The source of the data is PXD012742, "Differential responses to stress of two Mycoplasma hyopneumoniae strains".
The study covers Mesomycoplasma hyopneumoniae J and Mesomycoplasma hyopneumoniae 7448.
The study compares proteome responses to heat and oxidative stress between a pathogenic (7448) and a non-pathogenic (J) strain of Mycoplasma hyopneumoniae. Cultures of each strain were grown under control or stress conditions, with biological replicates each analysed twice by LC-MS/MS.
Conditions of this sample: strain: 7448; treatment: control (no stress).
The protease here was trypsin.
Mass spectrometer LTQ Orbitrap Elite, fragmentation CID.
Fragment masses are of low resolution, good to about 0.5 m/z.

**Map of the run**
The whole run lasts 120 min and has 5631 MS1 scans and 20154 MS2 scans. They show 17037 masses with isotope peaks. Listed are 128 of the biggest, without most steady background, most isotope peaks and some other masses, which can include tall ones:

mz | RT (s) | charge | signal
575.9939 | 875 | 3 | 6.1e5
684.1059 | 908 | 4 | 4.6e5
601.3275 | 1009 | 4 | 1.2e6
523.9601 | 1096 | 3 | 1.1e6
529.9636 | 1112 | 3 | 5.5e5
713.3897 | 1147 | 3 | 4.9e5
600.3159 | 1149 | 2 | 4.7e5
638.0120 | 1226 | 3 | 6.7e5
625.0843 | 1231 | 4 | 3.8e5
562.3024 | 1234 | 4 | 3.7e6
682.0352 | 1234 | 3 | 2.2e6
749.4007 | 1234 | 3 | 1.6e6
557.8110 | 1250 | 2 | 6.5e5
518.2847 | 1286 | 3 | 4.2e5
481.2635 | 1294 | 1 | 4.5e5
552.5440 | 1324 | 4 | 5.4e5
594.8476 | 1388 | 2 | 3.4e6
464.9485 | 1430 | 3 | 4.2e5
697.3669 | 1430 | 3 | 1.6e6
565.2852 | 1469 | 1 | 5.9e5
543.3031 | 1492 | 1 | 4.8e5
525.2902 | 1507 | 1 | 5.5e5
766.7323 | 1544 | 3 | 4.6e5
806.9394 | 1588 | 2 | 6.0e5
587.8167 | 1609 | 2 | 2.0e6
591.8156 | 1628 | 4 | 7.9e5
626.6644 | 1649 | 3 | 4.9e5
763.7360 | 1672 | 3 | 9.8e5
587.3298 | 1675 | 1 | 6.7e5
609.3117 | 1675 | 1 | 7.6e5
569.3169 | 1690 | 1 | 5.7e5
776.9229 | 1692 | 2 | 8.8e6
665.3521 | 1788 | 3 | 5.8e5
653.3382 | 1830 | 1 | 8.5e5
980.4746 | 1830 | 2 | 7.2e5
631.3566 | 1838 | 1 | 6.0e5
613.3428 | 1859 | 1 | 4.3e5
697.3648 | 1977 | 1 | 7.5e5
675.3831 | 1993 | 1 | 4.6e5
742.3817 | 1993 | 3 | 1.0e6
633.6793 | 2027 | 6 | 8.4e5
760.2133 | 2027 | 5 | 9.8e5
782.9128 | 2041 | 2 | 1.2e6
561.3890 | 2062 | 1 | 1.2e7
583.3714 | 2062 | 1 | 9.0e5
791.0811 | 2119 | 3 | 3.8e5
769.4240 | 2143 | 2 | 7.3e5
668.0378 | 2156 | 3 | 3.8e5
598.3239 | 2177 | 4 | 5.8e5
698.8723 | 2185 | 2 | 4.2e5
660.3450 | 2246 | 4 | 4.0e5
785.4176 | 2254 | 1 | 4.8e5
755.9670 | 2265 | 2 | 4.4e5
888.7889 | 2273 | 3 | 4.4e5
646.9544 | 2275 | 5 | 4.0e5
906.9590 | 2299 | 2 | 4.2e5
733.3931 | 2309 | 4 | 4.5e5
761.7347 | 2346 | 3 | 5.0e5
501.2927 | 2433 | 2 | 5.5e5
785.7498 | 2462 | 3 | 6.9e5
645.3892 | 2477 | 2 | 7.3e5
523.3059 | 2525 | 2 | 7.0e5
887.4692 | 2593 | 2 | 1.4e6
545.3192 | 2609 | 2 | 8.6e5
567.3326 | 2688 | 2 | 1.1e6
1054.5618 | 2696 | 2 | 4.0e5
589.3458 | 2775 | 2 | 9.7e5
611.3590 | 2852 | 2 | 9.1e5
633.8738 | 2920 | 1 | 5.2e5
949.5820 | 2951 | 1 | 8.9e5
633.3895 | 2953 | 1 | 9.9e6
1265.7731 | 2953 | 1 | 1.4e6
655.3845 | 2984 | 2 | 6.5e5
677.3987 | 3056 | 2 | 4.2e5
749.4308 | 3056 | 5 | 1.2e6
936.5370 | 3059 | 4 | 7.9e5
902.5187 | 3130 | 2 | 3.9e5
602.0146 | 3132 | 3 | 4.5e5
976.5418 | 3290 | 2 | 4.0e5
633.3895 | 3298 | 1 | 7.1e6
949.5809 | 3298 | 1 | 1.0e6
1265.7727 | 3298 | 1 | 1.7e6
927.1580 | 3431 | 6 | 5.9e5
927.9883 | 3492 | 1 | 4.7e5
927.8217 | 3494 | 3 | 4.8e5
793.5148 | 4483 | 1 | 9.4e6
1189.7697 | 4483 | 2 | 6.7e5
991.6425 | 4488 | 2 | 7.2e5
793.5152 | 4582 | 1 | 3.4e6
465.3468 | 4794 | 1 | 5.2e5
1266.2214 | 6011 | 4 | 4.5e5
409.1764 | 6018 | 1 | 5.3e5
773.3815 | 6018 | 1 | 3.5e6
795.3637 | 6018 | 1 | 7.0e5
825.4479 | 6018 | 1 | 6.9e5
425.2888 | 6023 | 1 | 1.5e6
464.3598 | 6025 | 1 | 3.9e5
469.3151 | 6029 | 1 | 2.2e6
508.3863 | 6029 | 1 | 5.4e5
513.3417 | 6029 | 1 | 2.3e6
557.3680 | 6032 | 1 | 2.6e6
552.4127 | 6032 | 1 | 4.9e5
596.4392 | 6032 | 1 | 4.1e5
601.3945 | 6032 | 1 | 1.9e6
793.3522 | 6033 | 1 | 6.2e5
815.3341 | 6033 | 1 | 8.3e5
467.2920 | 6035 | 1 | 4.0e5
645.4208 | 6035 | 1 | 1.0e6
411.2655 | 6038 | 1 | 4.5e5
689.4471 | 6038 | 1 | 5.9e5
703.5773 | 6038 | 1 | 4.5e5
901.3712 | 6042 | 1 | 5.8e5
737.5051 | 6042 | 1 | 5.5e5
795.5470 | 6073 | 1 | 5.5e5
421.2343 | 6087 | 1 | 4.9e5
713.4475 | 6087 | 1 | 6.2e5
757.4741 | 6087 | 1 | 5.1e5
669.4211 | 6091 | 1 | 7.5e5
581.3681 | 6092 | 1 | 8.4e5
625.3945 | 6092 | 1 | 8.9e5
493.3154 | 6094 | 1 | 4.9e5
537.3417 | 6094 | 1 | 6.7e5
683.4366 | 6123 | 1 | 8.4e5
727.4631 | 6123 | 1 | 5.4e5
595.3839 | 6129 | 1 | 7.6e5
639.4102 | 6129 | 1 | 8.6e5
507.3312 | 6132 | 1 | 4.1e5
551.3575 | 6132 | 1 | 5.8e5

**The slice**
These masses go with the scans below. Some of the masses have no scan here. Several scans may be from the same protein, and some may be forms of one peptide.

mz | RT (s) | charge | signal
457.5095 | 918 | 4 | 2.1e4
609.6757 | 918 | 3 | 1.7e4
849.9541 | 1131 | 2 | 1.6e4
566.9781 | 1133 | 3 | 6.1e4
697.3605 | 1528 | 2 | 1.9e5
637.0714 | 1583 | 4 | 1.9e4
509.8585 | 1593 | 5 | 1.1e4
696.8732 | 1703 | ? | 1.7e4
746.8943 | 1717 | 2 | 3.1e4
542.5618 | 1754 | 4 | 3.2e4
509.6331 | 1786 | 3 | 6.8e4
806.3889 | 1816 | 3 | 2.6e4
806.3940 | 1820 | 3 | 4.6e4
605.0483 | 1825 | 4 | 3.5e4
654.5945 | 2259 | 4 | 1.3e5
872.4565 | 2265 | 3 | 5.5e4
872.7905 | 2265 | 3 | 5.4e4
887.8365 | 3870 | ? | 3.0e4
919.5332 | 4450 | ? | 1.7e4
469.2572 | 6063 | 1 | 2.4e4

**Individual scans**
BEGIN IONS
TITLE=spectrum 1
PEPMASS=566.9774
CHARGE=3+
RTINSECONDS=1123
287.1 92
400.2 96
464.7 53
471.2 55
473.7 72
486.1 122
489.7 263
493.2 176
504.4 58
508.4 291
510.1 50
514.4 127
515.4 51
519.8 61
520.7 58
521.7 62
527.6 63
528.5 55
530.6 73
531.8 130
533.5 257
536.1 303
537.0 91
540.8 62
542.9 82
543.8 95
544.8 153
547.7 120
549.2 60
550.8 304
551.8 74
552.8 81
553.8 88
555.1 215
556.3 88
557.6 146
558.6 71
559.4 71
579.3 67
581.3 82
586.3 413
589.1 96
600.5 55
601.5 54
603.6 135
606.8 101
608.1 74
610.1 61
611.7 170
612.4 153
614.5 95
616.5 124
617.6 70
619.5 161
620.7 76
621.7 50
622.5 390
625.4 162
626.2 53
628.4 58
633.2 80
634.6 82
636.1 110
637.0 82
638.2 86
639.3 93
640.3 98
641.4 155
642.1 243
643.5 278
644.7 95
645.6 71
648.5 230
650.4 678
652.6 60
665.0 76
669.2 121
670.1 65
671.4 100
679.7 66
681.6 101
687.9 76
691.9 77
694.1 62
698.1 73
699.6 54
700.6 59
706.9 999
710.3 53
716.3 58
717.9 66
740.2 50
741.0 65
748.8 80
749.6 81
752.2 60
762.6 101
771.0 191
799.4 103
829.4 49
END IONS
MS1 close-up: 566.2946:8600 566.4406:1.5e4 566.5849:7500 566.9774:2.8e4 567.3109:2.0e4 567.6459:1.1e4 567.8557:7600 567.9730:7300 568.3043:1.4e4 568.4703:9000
Fragment assignments: 287.1 = b3 | 400.2 = b4 | 550.8 = y10^2 | 581.3 = b6-H2O | 586.3 = y11^2 | 650.4 = y12^2 | 716.3 = y6 | 771.0 = y14^2 | 799.4 = y15^2 | 829.4 = y7
Top hit: TGQIQAGDVIDANKIR (confidence 99%)

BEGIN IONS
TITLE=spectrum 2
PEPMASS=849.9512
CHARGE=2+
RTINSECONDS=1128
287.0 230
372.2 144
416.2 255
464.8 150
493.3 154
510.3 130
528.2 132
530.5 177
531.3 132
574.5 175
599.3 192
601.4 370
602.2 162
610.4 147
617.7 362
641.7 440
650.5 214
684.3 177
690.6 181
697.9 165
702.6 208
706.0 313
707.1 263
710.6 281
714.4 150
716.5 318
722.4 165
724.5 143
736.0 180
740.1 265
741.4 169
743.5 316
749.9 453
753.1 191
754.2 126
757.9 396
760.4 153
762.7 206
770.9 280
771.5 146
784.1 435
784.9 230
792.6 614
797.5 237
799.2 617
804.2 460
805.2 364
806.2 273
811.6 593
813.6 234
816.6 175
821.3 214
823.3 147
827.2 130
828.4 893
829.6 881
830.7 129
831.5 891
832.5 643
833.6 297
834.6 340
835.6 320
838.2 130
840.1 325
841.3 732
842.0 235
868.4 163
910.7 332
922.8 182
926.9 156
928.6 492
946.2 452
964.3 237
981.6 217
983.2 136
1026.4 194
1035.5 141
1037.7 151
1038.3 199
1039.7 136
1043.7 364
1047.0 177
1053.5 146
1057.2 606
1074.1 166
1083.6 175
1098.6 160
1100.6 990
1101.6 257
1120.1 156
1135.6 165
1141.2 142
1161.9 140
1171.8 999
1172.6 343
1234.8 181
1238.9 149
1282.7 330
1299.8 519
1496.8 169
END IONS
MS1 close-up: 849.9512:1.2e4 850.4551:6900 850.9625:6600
The same neutral mass as scan 1, in a different charge state and at about the same time. Shared peaks include scan 1's y6, y7 and y12^2.
Fragment assignments: 464.8 = y8^2 | 510.3 = b5-H2O | 530.5 = y4 | 599.3 = b6 | 601.4 = y5 | 602.2 = y5 iso1 | 650.5 = y12^2 | 716.5 = y6 | 771.5 = b8 | 829.6 = y7 | 830.7 = y7 iso1 | 841.3 = parent-H2O^2 | 928.6 = y8 | 1043.7 = y9 | 1098.6 = b11 | 1100.6 = y10 | 1101.6 = y10 iso1 | 1171.8 = y11 | 1172.6 = y11 iso1 | 1299.8 = y12
Top hit: TGQIQAGDVIDANKIR (confidence 90%)

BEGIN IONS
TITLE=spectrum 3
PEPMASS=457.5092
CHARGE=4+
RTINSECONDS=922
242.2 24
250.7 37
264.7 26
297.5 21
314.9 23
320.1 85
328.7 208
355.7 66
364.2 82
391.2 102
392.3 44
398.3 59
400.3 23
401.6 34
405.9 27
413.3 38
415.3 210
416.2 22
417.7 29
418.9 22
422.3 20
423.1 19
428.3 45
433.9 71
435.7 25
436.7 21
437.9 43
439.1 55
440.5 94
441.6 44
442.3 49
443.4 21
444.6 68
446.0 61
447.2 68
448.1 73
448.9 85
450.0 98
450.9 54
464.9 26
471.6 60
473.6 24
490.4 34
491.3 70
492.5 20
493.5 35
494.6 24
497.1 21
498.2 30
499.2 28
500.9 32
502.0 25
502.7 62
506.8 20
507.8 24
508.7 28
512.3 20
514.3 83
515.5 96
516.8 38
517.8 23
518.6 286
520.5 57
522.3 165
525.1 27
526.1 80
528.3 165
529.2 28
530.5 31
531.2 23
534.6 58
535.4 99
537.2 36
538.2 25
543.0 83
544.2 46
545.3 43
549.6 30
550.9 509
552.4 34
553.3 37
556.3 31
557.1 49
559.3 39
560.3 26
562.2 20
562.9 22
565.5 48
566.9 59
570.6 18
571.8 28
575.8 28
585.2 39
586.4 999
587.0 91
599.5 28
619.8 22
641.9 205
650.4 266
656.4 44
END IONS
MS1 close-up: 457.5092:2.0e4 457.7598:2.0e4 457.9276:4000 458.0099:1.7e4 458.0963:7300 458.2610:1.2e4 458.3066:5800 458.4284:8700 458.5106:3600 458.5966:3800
Compared with scan 1, the neutral mass is about 128.10 Da heavier. Recurring here: scan 1's y10^2, y11^2 and y12^2. Shifted by that mass: scan 1's b3 to 415.3 (b4 here), b4 to 528.3 (b5 here).
Fragment assignments: 328.7 = b6^2 | 364.2 = b7^2 | 415.3 = b4 | 522.3 = y9^2 | 528.3 = b5 | 529.2 = b5 iso1 | 550.9 = y10^2 | 586.4 = y11^2 | 650.4 = y12^2 | 656.4 = b6
Top hit: KTGQIQAGDVIDANKIR (confidence 99%)

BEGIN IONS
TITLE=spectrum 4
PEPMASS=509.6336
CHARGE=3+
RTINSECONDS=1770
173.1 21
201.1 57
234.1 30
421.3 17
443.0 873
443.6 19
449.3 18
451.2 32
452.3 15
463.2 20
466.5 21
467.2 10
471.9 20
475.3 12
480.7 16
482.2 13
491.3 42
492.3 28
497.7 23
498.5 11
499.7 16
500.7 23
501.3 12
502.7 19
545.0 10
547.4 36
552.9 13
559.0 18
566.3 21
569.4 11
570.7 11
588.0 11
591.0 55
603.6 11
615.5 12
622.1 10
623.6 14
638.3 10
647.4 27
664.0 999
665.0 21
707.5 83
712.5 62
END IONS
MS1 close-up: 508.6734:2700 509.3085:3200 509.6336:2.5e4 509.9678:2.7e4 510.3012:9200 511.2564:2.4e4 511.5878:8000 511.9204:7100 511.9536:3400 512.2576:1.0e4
Fragment assignments: 173.1 = a2 | 201.1 = b2 | 234.1 = y2 | 443.0 = y12^3 | 647.4 = b12^2 | 664.0 = y12^2 | 707.5 = y13^2
Top hit: ISPLANLKLEVDSK (confidence 95%)

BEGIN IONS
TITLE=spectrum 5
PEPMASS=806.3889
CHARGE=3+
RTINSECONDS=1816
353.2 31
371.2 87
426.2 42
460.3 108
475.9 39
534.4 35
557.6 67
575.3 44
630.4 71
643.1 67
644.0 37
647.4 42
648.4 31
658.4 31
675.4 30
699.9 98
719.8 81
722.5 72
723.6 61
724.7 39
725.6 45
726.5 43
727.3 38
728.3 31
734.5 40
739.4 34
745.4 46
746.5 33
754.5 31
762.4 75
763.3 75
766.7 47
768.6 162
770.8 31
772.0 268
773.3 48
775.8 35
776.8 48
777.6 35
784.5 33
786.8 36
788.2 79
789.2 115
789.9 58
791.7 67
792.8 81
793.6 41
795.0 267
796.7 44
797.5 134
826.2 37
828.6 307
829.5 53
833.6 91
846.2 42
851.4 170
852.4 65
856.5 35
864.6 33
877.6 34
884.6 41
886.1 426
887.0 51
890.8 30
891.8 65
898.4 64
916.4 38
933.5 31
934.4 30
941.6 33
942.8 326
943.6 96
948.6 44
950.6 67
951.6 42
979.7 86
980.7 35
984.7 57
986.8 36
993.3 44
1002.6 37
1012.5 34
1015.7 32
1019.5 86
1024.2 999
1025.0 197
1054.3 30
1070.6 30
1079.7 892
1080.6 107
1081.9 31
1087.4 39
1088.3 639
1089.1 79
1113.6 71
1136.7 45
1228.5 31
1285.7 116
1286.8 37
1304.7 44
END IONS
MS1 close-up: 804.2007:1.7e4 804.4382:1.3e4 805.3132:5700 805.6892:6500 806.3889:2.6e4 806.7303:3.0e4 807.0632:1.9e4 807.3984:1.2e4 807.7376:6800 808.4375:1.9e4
Fragment assignments: 353.2 = b3-H2O | 371.2 = b3 | 460.3 = y4 | 575.3 = y5 | 647.4 = b5 | 699.9 = y12^2 | 762.4 = b6 | 768.6 = y20^3 | 792.8 = y14^2 | 828.6 = y15^2 | 833.6 = b7 or y7-H2O | 851.4 = y7 | 852.4 = y7 iso1 | 886.1 = y16^2 | 942.8 = y17^2 | 950.6 = y8 | 951.6 = y8 iso1 | 979.7 = b17^2 | 1019.5 = b9 | 1024.2 = y18^2 | 1088.3 = y19^2 | 1113.6 = y9 | 1228.5 = y10 | 1285.7 = y11 | 1286.8 = y11 iso1 | 1304.7 = b12
Top hit: NKQYIDAGEIGDYVEFDKQGK (confidence 99%)

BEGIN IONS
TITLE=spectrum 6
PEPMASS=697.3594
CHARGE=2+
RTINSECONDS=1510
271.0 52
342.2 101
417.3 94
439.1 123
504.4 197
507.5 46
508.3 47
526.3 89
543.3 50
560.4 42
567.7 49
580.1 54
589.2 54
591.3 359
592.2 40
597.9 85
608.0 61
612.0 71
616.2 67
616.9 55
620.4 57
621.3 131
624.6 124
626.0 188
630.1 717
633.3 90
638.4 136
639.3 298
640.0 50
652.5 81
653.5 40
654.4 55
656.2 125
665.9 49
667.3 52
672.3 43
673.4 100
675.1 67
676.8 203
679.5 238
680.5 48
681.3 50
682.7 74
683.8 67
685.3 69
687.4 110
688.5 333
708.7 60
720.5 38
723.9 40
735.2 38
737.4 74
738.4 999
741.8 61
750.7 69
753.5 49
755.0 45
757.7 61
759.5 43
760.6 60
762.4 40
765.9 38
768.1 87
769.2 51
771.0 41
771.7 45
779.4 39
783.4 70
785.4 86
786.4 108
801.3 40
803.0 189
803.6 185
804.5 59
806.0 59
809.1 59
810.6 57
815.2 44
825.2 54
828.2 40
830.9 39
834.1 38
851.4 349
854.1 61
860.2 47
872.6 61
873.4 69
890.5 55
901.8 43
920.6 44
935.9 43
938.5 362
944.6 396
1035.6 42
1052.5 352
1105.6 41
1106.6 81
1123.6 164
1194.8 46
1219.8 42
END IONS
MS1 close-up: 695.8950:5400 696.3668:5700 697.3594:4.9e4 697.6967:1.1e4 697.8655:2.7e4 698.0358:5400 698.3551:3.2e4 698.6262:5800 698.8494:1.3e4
Fragment assignments: 271.0 = b4 | 342.2 = b5 | 417.3 = y3 | 439.1 = b6-NH3 | 504.4 = y4 | 526.3 = b7-NH3 | 543.3 = b7 | 591.3 = y5 | 592.2 = y5 iso1 | 597.9 = y11^2 | 633.3 = y12^2 | 638.4 = b8-H2O | 639.3 = b8-NH3 | 688.5 = parent-H2O^2 | 738.4 = y6 | 785.4 = b9-H2O | 786.4 = b9-NH3 | 851.4 = y7 | 873.4 = b10-NH3 | 890.5 = b10 | 938.5 = y8 | 1052.5 = y9 | 1105.6 = y10-H2O | 1106.6 = b12 or y10-NH3 | 1123.6 = y10
Top hit: GAAAANSIFSSEIR (confidence 99%)

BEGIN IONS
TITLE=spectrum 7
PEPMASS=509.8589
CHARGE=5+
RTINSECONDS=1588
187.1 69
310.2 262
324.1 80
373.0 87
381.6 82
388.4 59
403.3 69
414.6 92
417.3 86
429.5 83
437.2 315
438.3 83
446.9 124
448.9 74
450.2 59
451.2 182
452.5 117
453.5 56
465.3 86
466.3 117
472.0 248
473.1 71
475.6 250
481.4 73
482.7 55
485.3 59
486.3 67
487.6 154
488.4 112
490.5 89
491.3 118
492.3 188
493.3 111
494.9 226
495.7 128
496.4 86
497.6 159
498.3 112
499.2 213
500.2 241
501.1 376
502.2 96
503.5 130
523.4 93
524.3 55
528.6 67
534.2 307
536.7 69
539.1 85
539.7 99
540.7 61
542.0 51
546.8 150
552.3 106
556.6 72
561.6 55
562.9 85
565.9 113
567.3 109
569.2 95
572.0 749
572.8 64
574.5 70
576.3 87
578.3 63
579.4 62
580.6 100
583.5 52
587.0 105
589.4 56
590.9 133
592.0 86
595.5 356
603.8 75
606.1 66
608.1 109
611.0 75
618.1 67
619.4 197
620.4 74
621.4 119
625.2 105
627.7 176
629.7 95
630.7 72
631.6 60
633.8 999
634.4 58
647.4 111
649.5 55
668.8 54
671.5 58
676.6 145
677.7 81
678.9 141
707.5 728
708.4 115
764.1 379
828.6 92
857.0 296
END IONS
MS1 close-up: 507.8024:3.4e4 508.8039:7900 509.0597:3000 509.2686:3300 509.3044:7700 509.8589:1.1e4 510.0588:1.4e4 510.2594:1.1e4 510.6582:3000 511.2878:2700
Against scan 5, the neutral mass is about 128.11 Da heavier. The peaks in common include scan 5's b5. Shifted by that mass, divided by the ion's charge: that scan's y12^2 to 764.1 (y13^2 here), y14^2 to 857.0 (y15^2 here).
Fragment assignments: 417.3 = b7^2 | 534.2 = b4 | 572.0 = y15^3 | 595.5 = b11^2 or y16^3 | 633.8 = y17^3 | 647.4 = b5 | 678.9 = y11^2 | 707.5 = y12^2 | 764.1 = y13^2 | 828.6 = y14^2 | 857.0 = y15^2
Top hit: NKQYIDAGEIGDYVEFDKQGKK (confidence 99%)

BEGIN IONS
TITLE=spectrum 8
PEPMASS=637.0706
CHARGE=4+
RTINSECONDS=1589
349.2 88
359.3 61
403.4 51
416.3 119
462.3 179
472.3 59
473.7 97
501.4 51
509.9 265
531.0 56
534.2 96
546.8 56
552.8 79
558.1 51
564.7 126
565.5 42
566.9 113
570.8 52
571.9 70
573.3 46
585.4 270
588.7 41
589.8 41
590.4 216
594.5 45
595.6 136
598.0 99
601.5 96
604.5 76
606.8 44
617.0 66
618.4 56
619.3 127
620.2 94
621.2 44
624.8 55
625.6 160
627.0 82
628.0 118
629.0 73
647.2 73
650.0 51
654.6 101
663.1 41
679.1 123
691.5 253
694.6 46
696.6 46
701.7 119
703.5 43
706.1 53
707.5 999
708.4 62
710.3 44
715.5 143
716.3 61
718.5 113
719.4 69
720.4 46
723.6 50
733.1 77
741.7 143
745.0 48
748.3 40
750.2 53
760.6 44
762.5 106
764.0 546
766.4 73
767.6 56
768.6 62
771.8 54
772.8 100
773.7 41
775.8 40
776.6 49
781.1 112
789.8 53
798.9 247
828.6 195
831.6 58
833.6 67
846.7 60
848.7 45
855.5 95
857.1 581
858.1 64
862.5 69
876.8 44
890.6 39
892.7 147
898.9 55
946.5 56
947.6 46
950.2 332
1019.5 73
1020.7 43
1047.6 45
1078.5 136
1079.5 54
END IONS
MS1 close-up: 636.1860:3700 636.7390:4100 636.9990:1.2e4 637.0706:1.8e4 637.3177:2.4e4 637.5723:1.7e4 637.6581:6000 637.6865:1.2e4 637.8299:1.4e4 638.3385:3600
The same neutral mass as scan 7, in a different charge state and at about the same time. The peaks in common include scan 7's b4, y11^2, y12^2, y13^2, y14^2 and y15^2.
Fragment assignments: 534.2 = b4 | 566.9 = b10^2 | 595.6 = b11^2 or y16^3 | 679.1 = y11^2 | 703.5 = y6 | 707.5 = y12^2 | 762.5 = b6 | 764.0 = y13^2 | 828.6 = y14^2 | 857.1 = y15^2 | 892.7 = y16^2 | 950.2 = y17^2 | 1019.5 = b9 | 1020.7 = b9 iso1 | 1078.5 = y9 | 1079.5 = y9 iso1
Top hit: NKQYIDAGEIGDYVEFDKQGKK (confidence 99%)

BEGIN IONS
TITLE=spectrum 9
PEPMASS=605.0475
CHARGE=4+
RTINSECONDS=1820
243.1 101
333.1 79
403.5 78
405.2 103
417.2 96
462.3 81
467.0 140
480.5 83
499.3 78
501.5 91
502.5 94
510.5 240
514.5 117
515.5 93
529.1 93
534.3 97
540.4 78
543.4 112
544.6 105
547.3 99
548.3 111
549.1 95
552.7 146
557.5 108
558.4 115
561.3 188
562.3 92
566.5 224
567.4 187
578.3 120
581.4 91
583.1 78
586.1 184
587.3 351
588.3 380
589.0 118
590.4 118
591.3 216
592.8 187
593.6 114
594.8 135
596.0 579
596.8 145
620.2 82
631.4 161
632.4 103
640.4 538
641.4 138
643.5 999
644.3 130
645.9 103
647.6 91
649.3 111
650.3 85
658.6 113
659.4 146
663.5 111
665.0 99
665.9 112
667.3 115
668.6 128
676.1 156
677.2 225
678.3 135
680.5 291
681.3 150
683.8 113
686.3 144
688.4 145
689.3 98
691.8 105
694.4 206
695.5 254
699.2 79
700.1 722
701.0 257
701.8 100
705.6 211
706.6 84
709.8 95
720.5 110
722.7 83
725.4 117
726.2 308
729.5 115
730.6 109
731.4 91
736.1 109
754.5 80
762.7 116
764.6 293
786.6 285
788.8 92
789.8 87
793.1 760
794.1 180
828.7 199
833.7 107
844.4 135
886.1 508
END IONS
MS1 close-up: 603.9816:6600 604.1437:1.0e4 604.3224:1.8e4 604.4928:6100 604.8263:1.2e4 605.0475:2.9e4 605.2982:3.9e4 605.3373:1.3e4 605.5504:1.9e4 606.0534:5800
Same neutral mass as scan 5, in a different charge state and at about the same time. Shared peaks include scan 5's y12^2, y14^2, y15^2 and y16^2.
Fragment assignments: 243.1 = b2 | 534.3 = b4 | 643.5 = y11^2 | 700.1 = y12^2 | 764.6 = y13^2 | 793.1 = y14^2 | 828.7 = y15^2 | 886.1 = y16^2
Top hit: NKQYIDAGEIGDYVEFDKQGK (confidence 98%)

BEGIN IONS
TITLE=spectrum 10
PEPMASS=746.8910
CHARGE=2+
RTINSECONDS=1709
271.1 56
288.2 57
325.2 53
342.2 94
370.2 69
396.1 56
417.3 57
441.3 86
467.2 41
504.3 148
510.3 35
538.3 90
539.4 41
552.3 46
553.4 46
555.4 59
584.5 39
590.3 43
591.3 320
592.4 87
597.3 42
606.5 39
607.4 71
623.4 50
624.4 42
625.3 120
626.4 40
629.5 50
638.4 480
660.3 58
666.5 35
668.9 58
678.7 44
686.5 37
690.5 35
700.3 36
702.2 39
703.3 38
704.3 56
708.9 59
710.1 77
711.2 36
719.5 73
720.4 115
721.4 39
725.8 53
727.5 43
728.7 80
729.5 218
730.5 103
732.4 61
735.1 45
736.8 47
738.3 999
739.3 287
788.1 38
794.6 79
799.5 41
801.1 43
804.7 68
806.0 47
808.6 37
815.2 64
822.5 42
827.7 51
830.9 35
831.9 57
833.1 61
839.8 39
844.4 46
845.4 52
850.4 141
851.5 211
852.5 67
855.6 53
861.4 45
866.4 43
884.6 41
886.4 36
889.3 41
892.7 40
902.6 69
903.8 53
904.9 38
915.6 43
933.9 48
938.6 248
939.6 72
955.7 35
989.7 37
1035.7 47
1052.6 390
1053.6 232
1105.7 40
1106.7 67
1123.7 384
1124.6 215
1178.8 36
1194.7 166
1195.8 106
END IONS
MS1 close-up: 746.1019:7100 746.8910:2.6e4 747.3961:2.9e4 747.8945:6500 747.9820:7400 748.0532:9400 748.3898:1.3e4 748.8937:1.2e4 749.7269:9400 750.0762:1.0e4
Compared with scan 6, the neutral mass is about 99.06 Da heavier. Shared peaks include scan 6's y3, y4, y5, y7, y8, y9 and y10. Moved by the same mass: that scan's b4 to 370.2 (b5 here), b5 to 441.3 (b6 here).
Fragment assignments: 288.2 = y2 | 342.2 = a5 | 370.2 = b5 | 417.3 = y3 | 441.3 = b6 | 504.3 = y4 | 538.3 = b7-NH3 | 539.4 = b7-NH3 iso1 | 555.4 = b7 | 591.3 = y5 | 592.4 = y5 iso1 | 625.3 = b8-NH3 | 626.4 = b8-NH3 iso1 | 720.4 = y6-H2O | 851.5 = y7 | 852.5 = y7 iso1 | 884.6 = b10-H2O | 902.6 = b10 | 938.6 = y8 | 939.6 = y8 iso1 | 1052.6 = y9 | 1053.6 = y9 iso1 | 1123.7 = y10 | 1124.6 = y10 iso1 | 1194.7 = y11 | 1195.8 = y11 iso1
Top hit: VGAAAANSIFSSEIR (confidence 99%)

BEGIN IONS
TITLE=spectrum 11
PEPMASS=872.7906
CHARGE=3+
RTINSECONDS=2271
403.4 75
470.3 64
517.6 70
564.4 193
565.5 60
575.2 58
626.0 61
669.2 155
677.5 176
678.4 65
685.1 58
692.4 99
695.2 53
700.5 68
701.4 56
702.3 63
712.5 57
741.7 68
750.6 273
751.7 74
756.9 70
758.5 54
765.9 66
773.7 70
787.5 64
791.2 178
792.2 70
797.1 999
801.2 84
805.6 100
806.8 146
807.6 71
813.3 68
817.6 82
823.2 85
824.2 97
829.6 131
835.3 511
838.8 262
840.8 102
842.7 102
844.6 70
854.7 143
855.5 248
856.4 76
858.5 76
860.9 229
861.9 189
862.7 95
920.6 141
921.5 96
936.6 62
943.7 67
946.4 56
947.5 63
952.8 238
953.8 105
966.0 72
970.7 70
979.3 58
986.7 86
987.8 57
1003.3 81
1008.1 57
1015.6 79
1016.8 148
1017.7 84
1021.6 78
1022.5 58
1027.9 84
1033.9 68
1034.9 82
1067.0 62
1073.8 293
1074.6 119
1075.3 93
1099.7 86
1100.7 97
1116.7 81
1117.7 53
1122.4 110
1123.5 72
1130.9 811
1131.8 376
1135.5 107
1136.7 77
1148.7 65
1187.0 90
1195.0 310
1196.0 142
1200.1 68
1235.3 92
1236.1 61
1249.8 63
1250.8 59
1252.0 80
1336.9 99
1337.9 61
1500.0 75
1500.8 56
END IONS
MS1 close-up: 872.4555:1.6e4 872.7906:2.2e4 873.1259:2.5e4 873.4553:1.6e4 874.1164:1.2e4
Fragment assignments: 470.3 = b4 | 564.4 = y5 | 565.5 = y5 iso1 | 669.2 = y12^2 | 677.5 = y6 | 678.4 = y6 iso1 | 712.5 = b6 | 750.6 = y13^2 | 787.5 = y7-H2O | 797.1 = y20^3 | 805.6 = y7 | 835.3 = y21^3 | 858.5 = b7-NH3 | 920.6 = y8 | 921.5 = y8 iso1 | 970.7 = b16^2 | 1015.6 = y9-H2O | 1033.9 = y9 | 1099.7 = b9-H2O | 1100.7 = b18^2 | 1130.9 = y19^2 | 1148.7 = y10 | 1195.0 = y20^2 | 1200.1 = b20^2 | 1249.8 = y11 | 1250.8 = y11 iso1 | 1336.9 = y12 | 1337.9 = y12 iso1 | 1500.0 = y13 | 1500.8 = y13 iso1
Top hit: INKNNQYQ(+0.98)IYSTDIDKIFAQAK (confidence 40%) / INKNNQYQIYSTDIDKIFAQAK with an M+1 precursor (confidence 25%) / INKNN(+0.98)QYQIYSTDIDKIFAQAK (confidence 10%)

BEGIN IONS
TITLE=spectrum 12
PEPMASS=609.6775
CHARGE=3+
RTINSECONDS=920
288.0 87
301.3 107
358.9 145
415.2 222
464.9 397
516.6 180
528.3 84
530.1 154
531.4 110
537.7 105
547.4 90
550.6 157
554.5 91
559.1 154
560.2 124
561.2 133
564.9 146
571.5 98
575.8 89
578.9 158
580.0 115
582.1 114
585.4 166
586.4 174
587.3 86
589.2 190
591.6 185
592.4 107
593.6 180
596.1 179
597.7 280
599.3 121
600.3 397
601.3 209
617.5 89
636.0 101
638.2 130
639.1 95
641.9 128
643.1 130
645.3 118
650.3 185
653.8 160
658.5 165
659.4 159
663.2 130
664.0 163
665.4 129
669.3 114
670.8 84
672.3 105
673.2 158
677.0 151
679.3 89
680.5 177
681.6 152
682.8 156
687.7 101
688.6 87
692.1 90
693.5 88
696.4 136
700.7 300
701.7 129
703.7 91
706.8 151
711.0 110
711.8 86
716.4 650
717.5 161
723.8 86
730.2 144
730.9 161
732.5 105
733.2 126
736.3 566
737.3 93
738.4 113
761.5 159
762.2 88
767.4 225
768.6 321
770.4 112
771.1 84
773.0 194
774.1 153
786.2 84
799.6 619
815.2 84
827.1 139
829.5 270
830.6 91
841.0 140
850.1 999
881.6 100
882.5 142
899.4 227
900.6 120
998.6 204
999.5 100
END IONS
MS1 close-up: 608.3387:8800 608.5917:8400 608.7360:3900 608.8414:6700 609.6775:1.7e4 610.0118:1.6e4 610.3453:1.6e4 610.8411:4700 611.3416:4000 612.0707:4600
Same neutral mass as scan 3, in a different charge state and at about the same time. The peaks in common include scan 3's b4, b5 and y11^2.
Fragment assignments: 415.2 = b4 | 464.9 = y8^2 | 528.3 = b5 | 586.4 = y11^2 | 716.4 = y6 | 717.5 = y6 iso1 | 770.4 = b15^2 | 799.6 = y15^2 | 827.1 = b16^2 | 829.5 = y7 | 830.6 = y7 iso1 | 850.1 = y16^2 | 899.4 = b9 | 900.6 = b9 iso1 | 998.6 = b10 | 999.5 = b10 iso1
Top hit: KTGQIQAGDVIDANKIR (confidence 99%)

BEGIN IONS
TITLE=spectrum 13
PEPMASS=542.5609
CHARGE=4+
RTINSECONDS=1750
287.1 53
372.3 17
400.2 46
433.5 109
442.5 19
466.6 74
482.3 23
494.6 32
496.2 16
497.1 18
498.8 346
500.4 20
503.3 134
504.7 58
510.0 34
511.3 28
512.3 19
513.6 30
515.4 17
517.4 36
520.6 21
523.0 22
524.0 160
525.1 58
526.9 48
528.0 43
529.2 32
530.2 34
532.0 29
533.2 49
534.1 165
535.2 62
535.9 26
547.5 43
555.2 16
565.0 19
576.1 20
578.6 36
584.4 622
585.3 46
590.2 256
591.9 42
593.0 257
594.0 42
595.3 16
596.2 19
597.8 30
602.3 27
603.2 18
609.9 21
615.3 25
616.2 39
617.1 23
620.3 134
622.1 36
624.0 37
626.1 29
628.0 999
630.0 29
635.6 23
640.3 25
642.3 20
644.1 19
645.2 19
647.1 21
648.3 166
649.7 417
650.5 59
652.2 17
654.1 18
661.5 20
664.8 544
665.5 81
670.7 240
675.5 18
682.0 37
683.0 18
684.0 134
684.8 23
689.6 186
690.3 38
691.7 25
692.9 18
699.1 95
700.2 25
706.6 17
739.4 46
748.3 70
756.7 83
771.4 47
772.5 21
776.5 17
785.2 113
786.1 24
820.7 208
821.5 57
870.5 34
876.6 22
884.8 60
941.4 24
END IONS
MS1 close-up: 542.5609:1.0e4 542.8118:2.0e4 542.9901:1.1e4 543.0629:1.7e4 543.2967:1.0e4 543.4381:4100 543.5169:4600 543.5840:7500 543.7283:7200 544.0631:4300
Compared with scan 1, this peptide measures about 468.30 Da heavier. Shared peaks include scan 1's b3 and b4. Moved by the same mass, divided by the ion's charge: that scan's y10^2 to 785.2 (y14^2 here), y11^2 to 820.7 (y15^2 here).
Fragment assignments: 287.1 = b3 | 400.2 = b4 | 433.5 = y11^3 | 524.0 = y14^3 | 590.2 = y16^3 | 593.0 = y10^2 | 628.0 = y17^3 | 649.7 = y11^2 | 670.7 = y18^3 | 689.6 = y19^3 | 699.1 = y12^2 | 756.7 = y13^2 or y6 | 771.4 = b8 | 772.5 = b8 iso1 | 785.2 = y14^2 | 820.7 = y15^2 | 870.5 = b9
Top hit: TGQIQAGDVIDANKIRLNLK (confidence 99%)

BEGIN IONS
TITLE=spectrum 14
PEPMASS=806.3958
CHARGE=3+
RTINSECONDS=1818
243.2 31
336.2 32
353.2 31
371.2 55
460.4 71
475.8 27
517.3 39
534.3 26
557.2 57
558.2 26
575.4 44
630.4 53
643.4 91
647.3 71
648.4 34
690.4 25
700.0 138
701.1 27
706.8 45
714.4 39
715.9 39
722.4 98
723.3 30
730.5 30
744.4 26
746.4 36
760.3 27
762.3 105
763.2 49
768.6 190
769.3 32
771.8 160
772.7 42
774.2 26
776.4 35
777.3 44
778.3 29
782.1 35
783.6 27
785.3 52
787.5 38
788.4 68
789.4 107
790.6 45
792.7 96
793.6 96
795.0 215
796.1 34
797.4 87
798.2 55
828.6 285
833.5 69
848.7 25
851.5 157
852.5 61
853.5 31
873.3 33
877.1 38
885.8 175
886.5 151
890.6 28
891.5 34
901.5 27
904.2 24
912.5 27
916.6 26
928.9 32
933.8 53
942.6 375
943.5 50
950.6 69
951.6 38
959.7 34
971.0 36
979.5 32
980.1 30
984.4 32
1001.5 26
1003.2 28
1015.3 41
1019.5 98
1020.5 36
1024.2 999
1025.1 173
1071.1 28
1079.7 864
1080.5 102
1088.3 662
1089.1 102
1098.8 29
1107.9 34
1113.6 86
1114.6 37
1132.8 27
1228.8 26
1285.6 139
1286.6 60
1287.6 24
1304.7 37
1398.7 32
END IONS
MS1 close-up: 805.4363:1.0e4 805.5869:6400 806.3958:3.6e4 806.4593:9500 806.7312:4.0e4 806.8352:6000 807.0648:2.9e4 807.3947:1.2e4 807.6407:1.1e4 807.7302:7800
Same neutral mass as scan 9, in a different charge state and at about the same time. The peaks in common include scan 9's b2, b4, y11^2, y12^2, y14^2, y15^2 and y16^2.
Fragment assignments: 243.2 = b2 | 353.2 = b3-H2O | 371.2 = b3 | 460.4 = y4 | 517.3 = b4-NH3 | 534.3 = b4 | 575.4 = y5 | 643.4 = y11^2 | 647.3 = b5 | 648.4 = b5 iso1 | 700.0 = y12^2 | 722.4 = y6 | 723.3 = y6 iso1 | 744.4 = b6-H2O | 762.3 = b6 | 763.2 = b6 iso1 | 768.6 = y20^3 | 792.7 = y14^2 | 828.6 = y15^2 | 851.5 = y7 | 852.5 = y7 iso1 | 885.8 = y16^2 | 942.6 = y17^2 | 950.6 = y8 | 951.6 = y8 iso1 | 979.5 = b17^2 | 1001.5 = b9-H2O | 1019.5 = b9 | 1020.5 = b9 iso1 | 1024.2 = y18^2 | 1088.3 = y19^2 | 1113.6 = y9 | 1285.6 = y11 | 1304.7 = b12 | 1398.7 = y12
Top hit: NKQYIDAGEIGDYVEFDKQGK (confidence 99%)

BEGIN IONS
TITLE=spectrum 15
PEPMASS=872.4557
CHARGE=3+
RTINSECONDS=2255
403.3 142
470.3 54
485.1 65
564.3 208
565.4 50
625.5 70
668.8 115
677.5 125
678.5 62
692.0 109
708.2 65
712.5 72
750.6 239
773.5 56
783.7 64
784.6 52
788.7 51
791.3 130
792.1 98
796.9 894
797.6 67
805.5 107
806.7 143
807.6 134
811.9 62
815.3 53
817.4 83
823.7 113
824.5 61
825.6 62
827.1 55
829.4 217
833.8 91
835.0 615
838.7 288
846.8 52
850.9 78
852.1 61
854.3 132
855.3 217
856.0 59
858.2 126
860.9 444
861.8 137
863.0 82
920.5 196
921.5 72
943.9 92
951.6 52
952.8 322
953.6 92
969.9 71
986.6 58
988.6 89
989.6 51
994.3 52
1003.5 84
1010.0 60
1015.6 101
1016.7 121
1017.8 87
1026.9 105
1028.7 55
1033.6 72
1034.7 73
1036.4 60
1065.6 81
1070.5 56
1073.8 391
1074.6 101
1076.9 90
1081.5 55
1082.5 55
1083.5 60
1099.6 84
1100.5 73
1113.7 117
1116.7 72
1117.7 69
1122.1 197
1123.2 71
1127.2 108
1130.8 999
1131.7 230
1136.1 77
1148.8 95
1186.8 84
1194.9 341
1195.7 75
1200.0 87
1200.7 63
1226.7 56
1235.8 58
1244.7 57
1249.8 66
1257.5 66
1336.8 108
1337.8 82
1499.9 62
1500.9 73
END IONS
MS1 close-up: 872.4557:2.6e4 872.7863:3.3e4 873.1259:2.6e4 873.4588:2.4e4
Fragment assignments: 403.3 = y7^2 | 470.3 = b4 | 564.3 = y5 | 565.4 = y5 iso1 | 625.5 = y11^2 | 668.8 = y12^2 | 677.5 = y6 | 678.5 = y6 iso1 | 712.5 = b6 | 750.6 = y13^2 | 796.9 = y20^3 | 805.5 = y7 | 835.0 = y21^3 | 920.5 = y8 | 921.5 = y8 iso1 | 952.8 = y16^2 | 1003.5 = b8 | 1015.6 = y9-H2O | 1016.7 = y17^2 | 1026.9 = b17^2 | 1033.6 = y9 | 1073.8 = y18^2 | 1099.6 = b9-NH3 | 1100.5 = b9-NH3 iso1 | 1116.7 = b9 | 1130.8 = y19^2 | 1148.8 = y10 | 1194.9 = y20^2 | 1200.0 = b20^2 | 1249.8 = y11 | 1336.8 = y12 | 1337.8 = y12 iso1 | 1499.9 = y13
Top hit: INKNNQYQIYSTDIDKIFAQAK (confidence 99%)

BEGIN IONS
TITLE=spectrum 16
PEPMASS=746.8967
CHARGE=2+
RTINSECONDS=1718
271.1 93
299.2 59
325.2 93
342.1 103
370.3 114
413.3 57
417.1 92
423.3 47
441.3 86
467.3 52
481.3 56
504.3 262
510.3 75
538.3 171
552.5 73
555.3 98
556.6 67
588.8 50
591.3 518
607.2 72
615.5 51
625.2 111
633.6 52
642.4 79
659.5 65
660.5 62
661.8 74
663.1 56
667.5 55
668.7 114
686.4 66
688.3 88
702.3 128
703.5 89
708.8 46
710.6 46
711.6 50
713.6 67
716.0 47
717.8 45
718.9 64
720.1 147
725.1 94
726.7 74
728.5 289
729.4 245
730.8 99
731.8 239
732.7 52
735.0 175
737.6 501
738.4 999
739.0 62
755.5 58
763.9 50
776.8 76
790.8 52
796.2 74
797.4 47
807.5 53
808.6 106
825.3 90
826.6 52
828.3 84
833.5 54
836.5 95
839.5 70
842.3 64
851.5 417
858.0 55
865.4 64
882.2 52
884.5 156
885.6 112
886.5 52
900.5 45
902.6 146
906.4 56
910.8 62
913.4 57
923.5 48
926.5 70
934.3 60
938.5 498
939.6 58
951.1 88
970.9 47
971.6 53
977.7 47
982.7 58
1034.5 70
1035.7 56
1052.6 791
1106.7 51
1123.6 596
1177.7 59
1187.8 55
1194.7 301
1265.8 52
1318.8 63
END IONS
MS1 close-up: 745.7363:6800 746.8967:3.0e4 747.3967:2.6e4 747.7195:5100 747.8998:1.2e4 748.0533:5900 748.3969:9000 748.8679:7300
Same precursor as scan 10 and at about the same time. Recurring here: scan 10's b10, y4, y5, y7, y8, y9, y10 and y11.
Fragment assignments: 271.1 = a4 or y2-NH3 | 299.2 = b4 | 370.3 = b5 | 413.3 = a6 | 417.1 = y3 or y7-H2O^2 | 423.3 = b6-H2O | 441.3 = b6 | 504.3 = y4 | 538.3 = b7-NH3 | 555.3 = b7 | 591.3 = y5 | 625.2 = b8-NH3 | 642.4 = b8 | 737.6 = parent-H2O^2 | 755.5 = b9 | 833.5 = y7-H2O | 851.5 = y7 | 884.5 = b10-H2O | 885.6 = b10-H2O iso1 | 902.6 = b10 | 938.5 = y8 | 939.6 = y8 iso1 | 1034.5 = y9-H2O | 1035.7 = y9-H2O iso1 | 1052.6 = y9 | 1123.6 = y10 | 1194.7 = y11
Top hit: VGAAAANSIFSSEIR (confidence 99%)

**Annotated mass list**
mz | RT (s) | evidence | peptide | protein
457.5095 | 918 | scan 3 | KTGQIQAGDVIDANKIR | P76 membrane protein (Q4A7M6)
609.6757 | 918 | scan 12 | KTGQIQAGDVIDANKIR | P76 membrane protein (Q4A7M6)
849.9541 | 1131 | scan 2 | TGQIQAGDVIDANKIR | P76 membrane protein (Q4A7M6)
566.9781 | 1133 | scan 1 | TGQIQAGDVIDANKIR | P76 membrane protein (Q4A7M6)
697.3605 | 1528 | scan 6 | GAAAANSIFSSEIR | P76 membrane protein (Q4A7M6)
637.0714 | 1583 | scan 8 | NKQYIDAGEIGDYVEFDKQGKK | P76 membrane protein (Q4A7M6)
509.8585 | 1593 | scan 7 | NKQYIDAGEIGDYVEFDKQGKK | P76 membrane protein (Q4A7M6)
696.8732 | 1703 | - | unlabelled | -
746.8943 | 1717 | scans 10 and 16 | VGAAAANSIFSSEIR | P76 membrane protein (Q4A7M6)
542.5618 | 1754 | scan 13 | TGQIQAGDVIDANKIRLNLK | P76 membrane protein (Q4A7M6)
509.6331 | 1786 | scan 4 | ISPLANLKLEVDSK | P76 membrane protein (Q4A7M6)
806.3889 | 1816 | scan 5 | NKQYIDAGEIGDYVEFDKQGK | P76 membrane protein (Q4A7M6)
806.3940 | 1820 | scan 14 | NKQYIDAGEIGDYVEFDKQGK | P76 membrane protein (Q4A7M6)
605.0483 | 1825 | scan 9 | NKQYIDAGEIGDYVEFDKQGK | P76 membrane protein (Q4A7M6)
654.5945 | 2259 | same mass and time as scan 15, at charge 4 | INKNNQYQIYSTDIDKIFAQAK | P76 membrane protein (Q4A7M6)
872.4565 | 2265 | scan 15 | INKNNQYQIYSTDIDKIFAQAK | P76 membrane protein (Q4A7M6)
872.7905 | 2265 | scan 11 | INKNNQYQ(+0.98)IYSTDIDKIFAQAK (only a guess) | P76 membrane protein (Q4A7M6), if the peptide is right
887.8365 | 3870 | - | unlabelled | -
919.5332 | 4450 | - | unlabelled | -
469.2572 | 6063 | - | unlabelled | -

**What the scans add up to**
- Scans 1, 2, 3, 4, 5, 6, 7, 8, 9, 10, 12, 13, 14, 15 and 16: 9 peptides of P76 membrane protein (MHP7448_0497, Q4A7M6). These scans cover residues 677-733, 745-759 and 797-818 of its 1420 residues. Scan 11 may belong here too.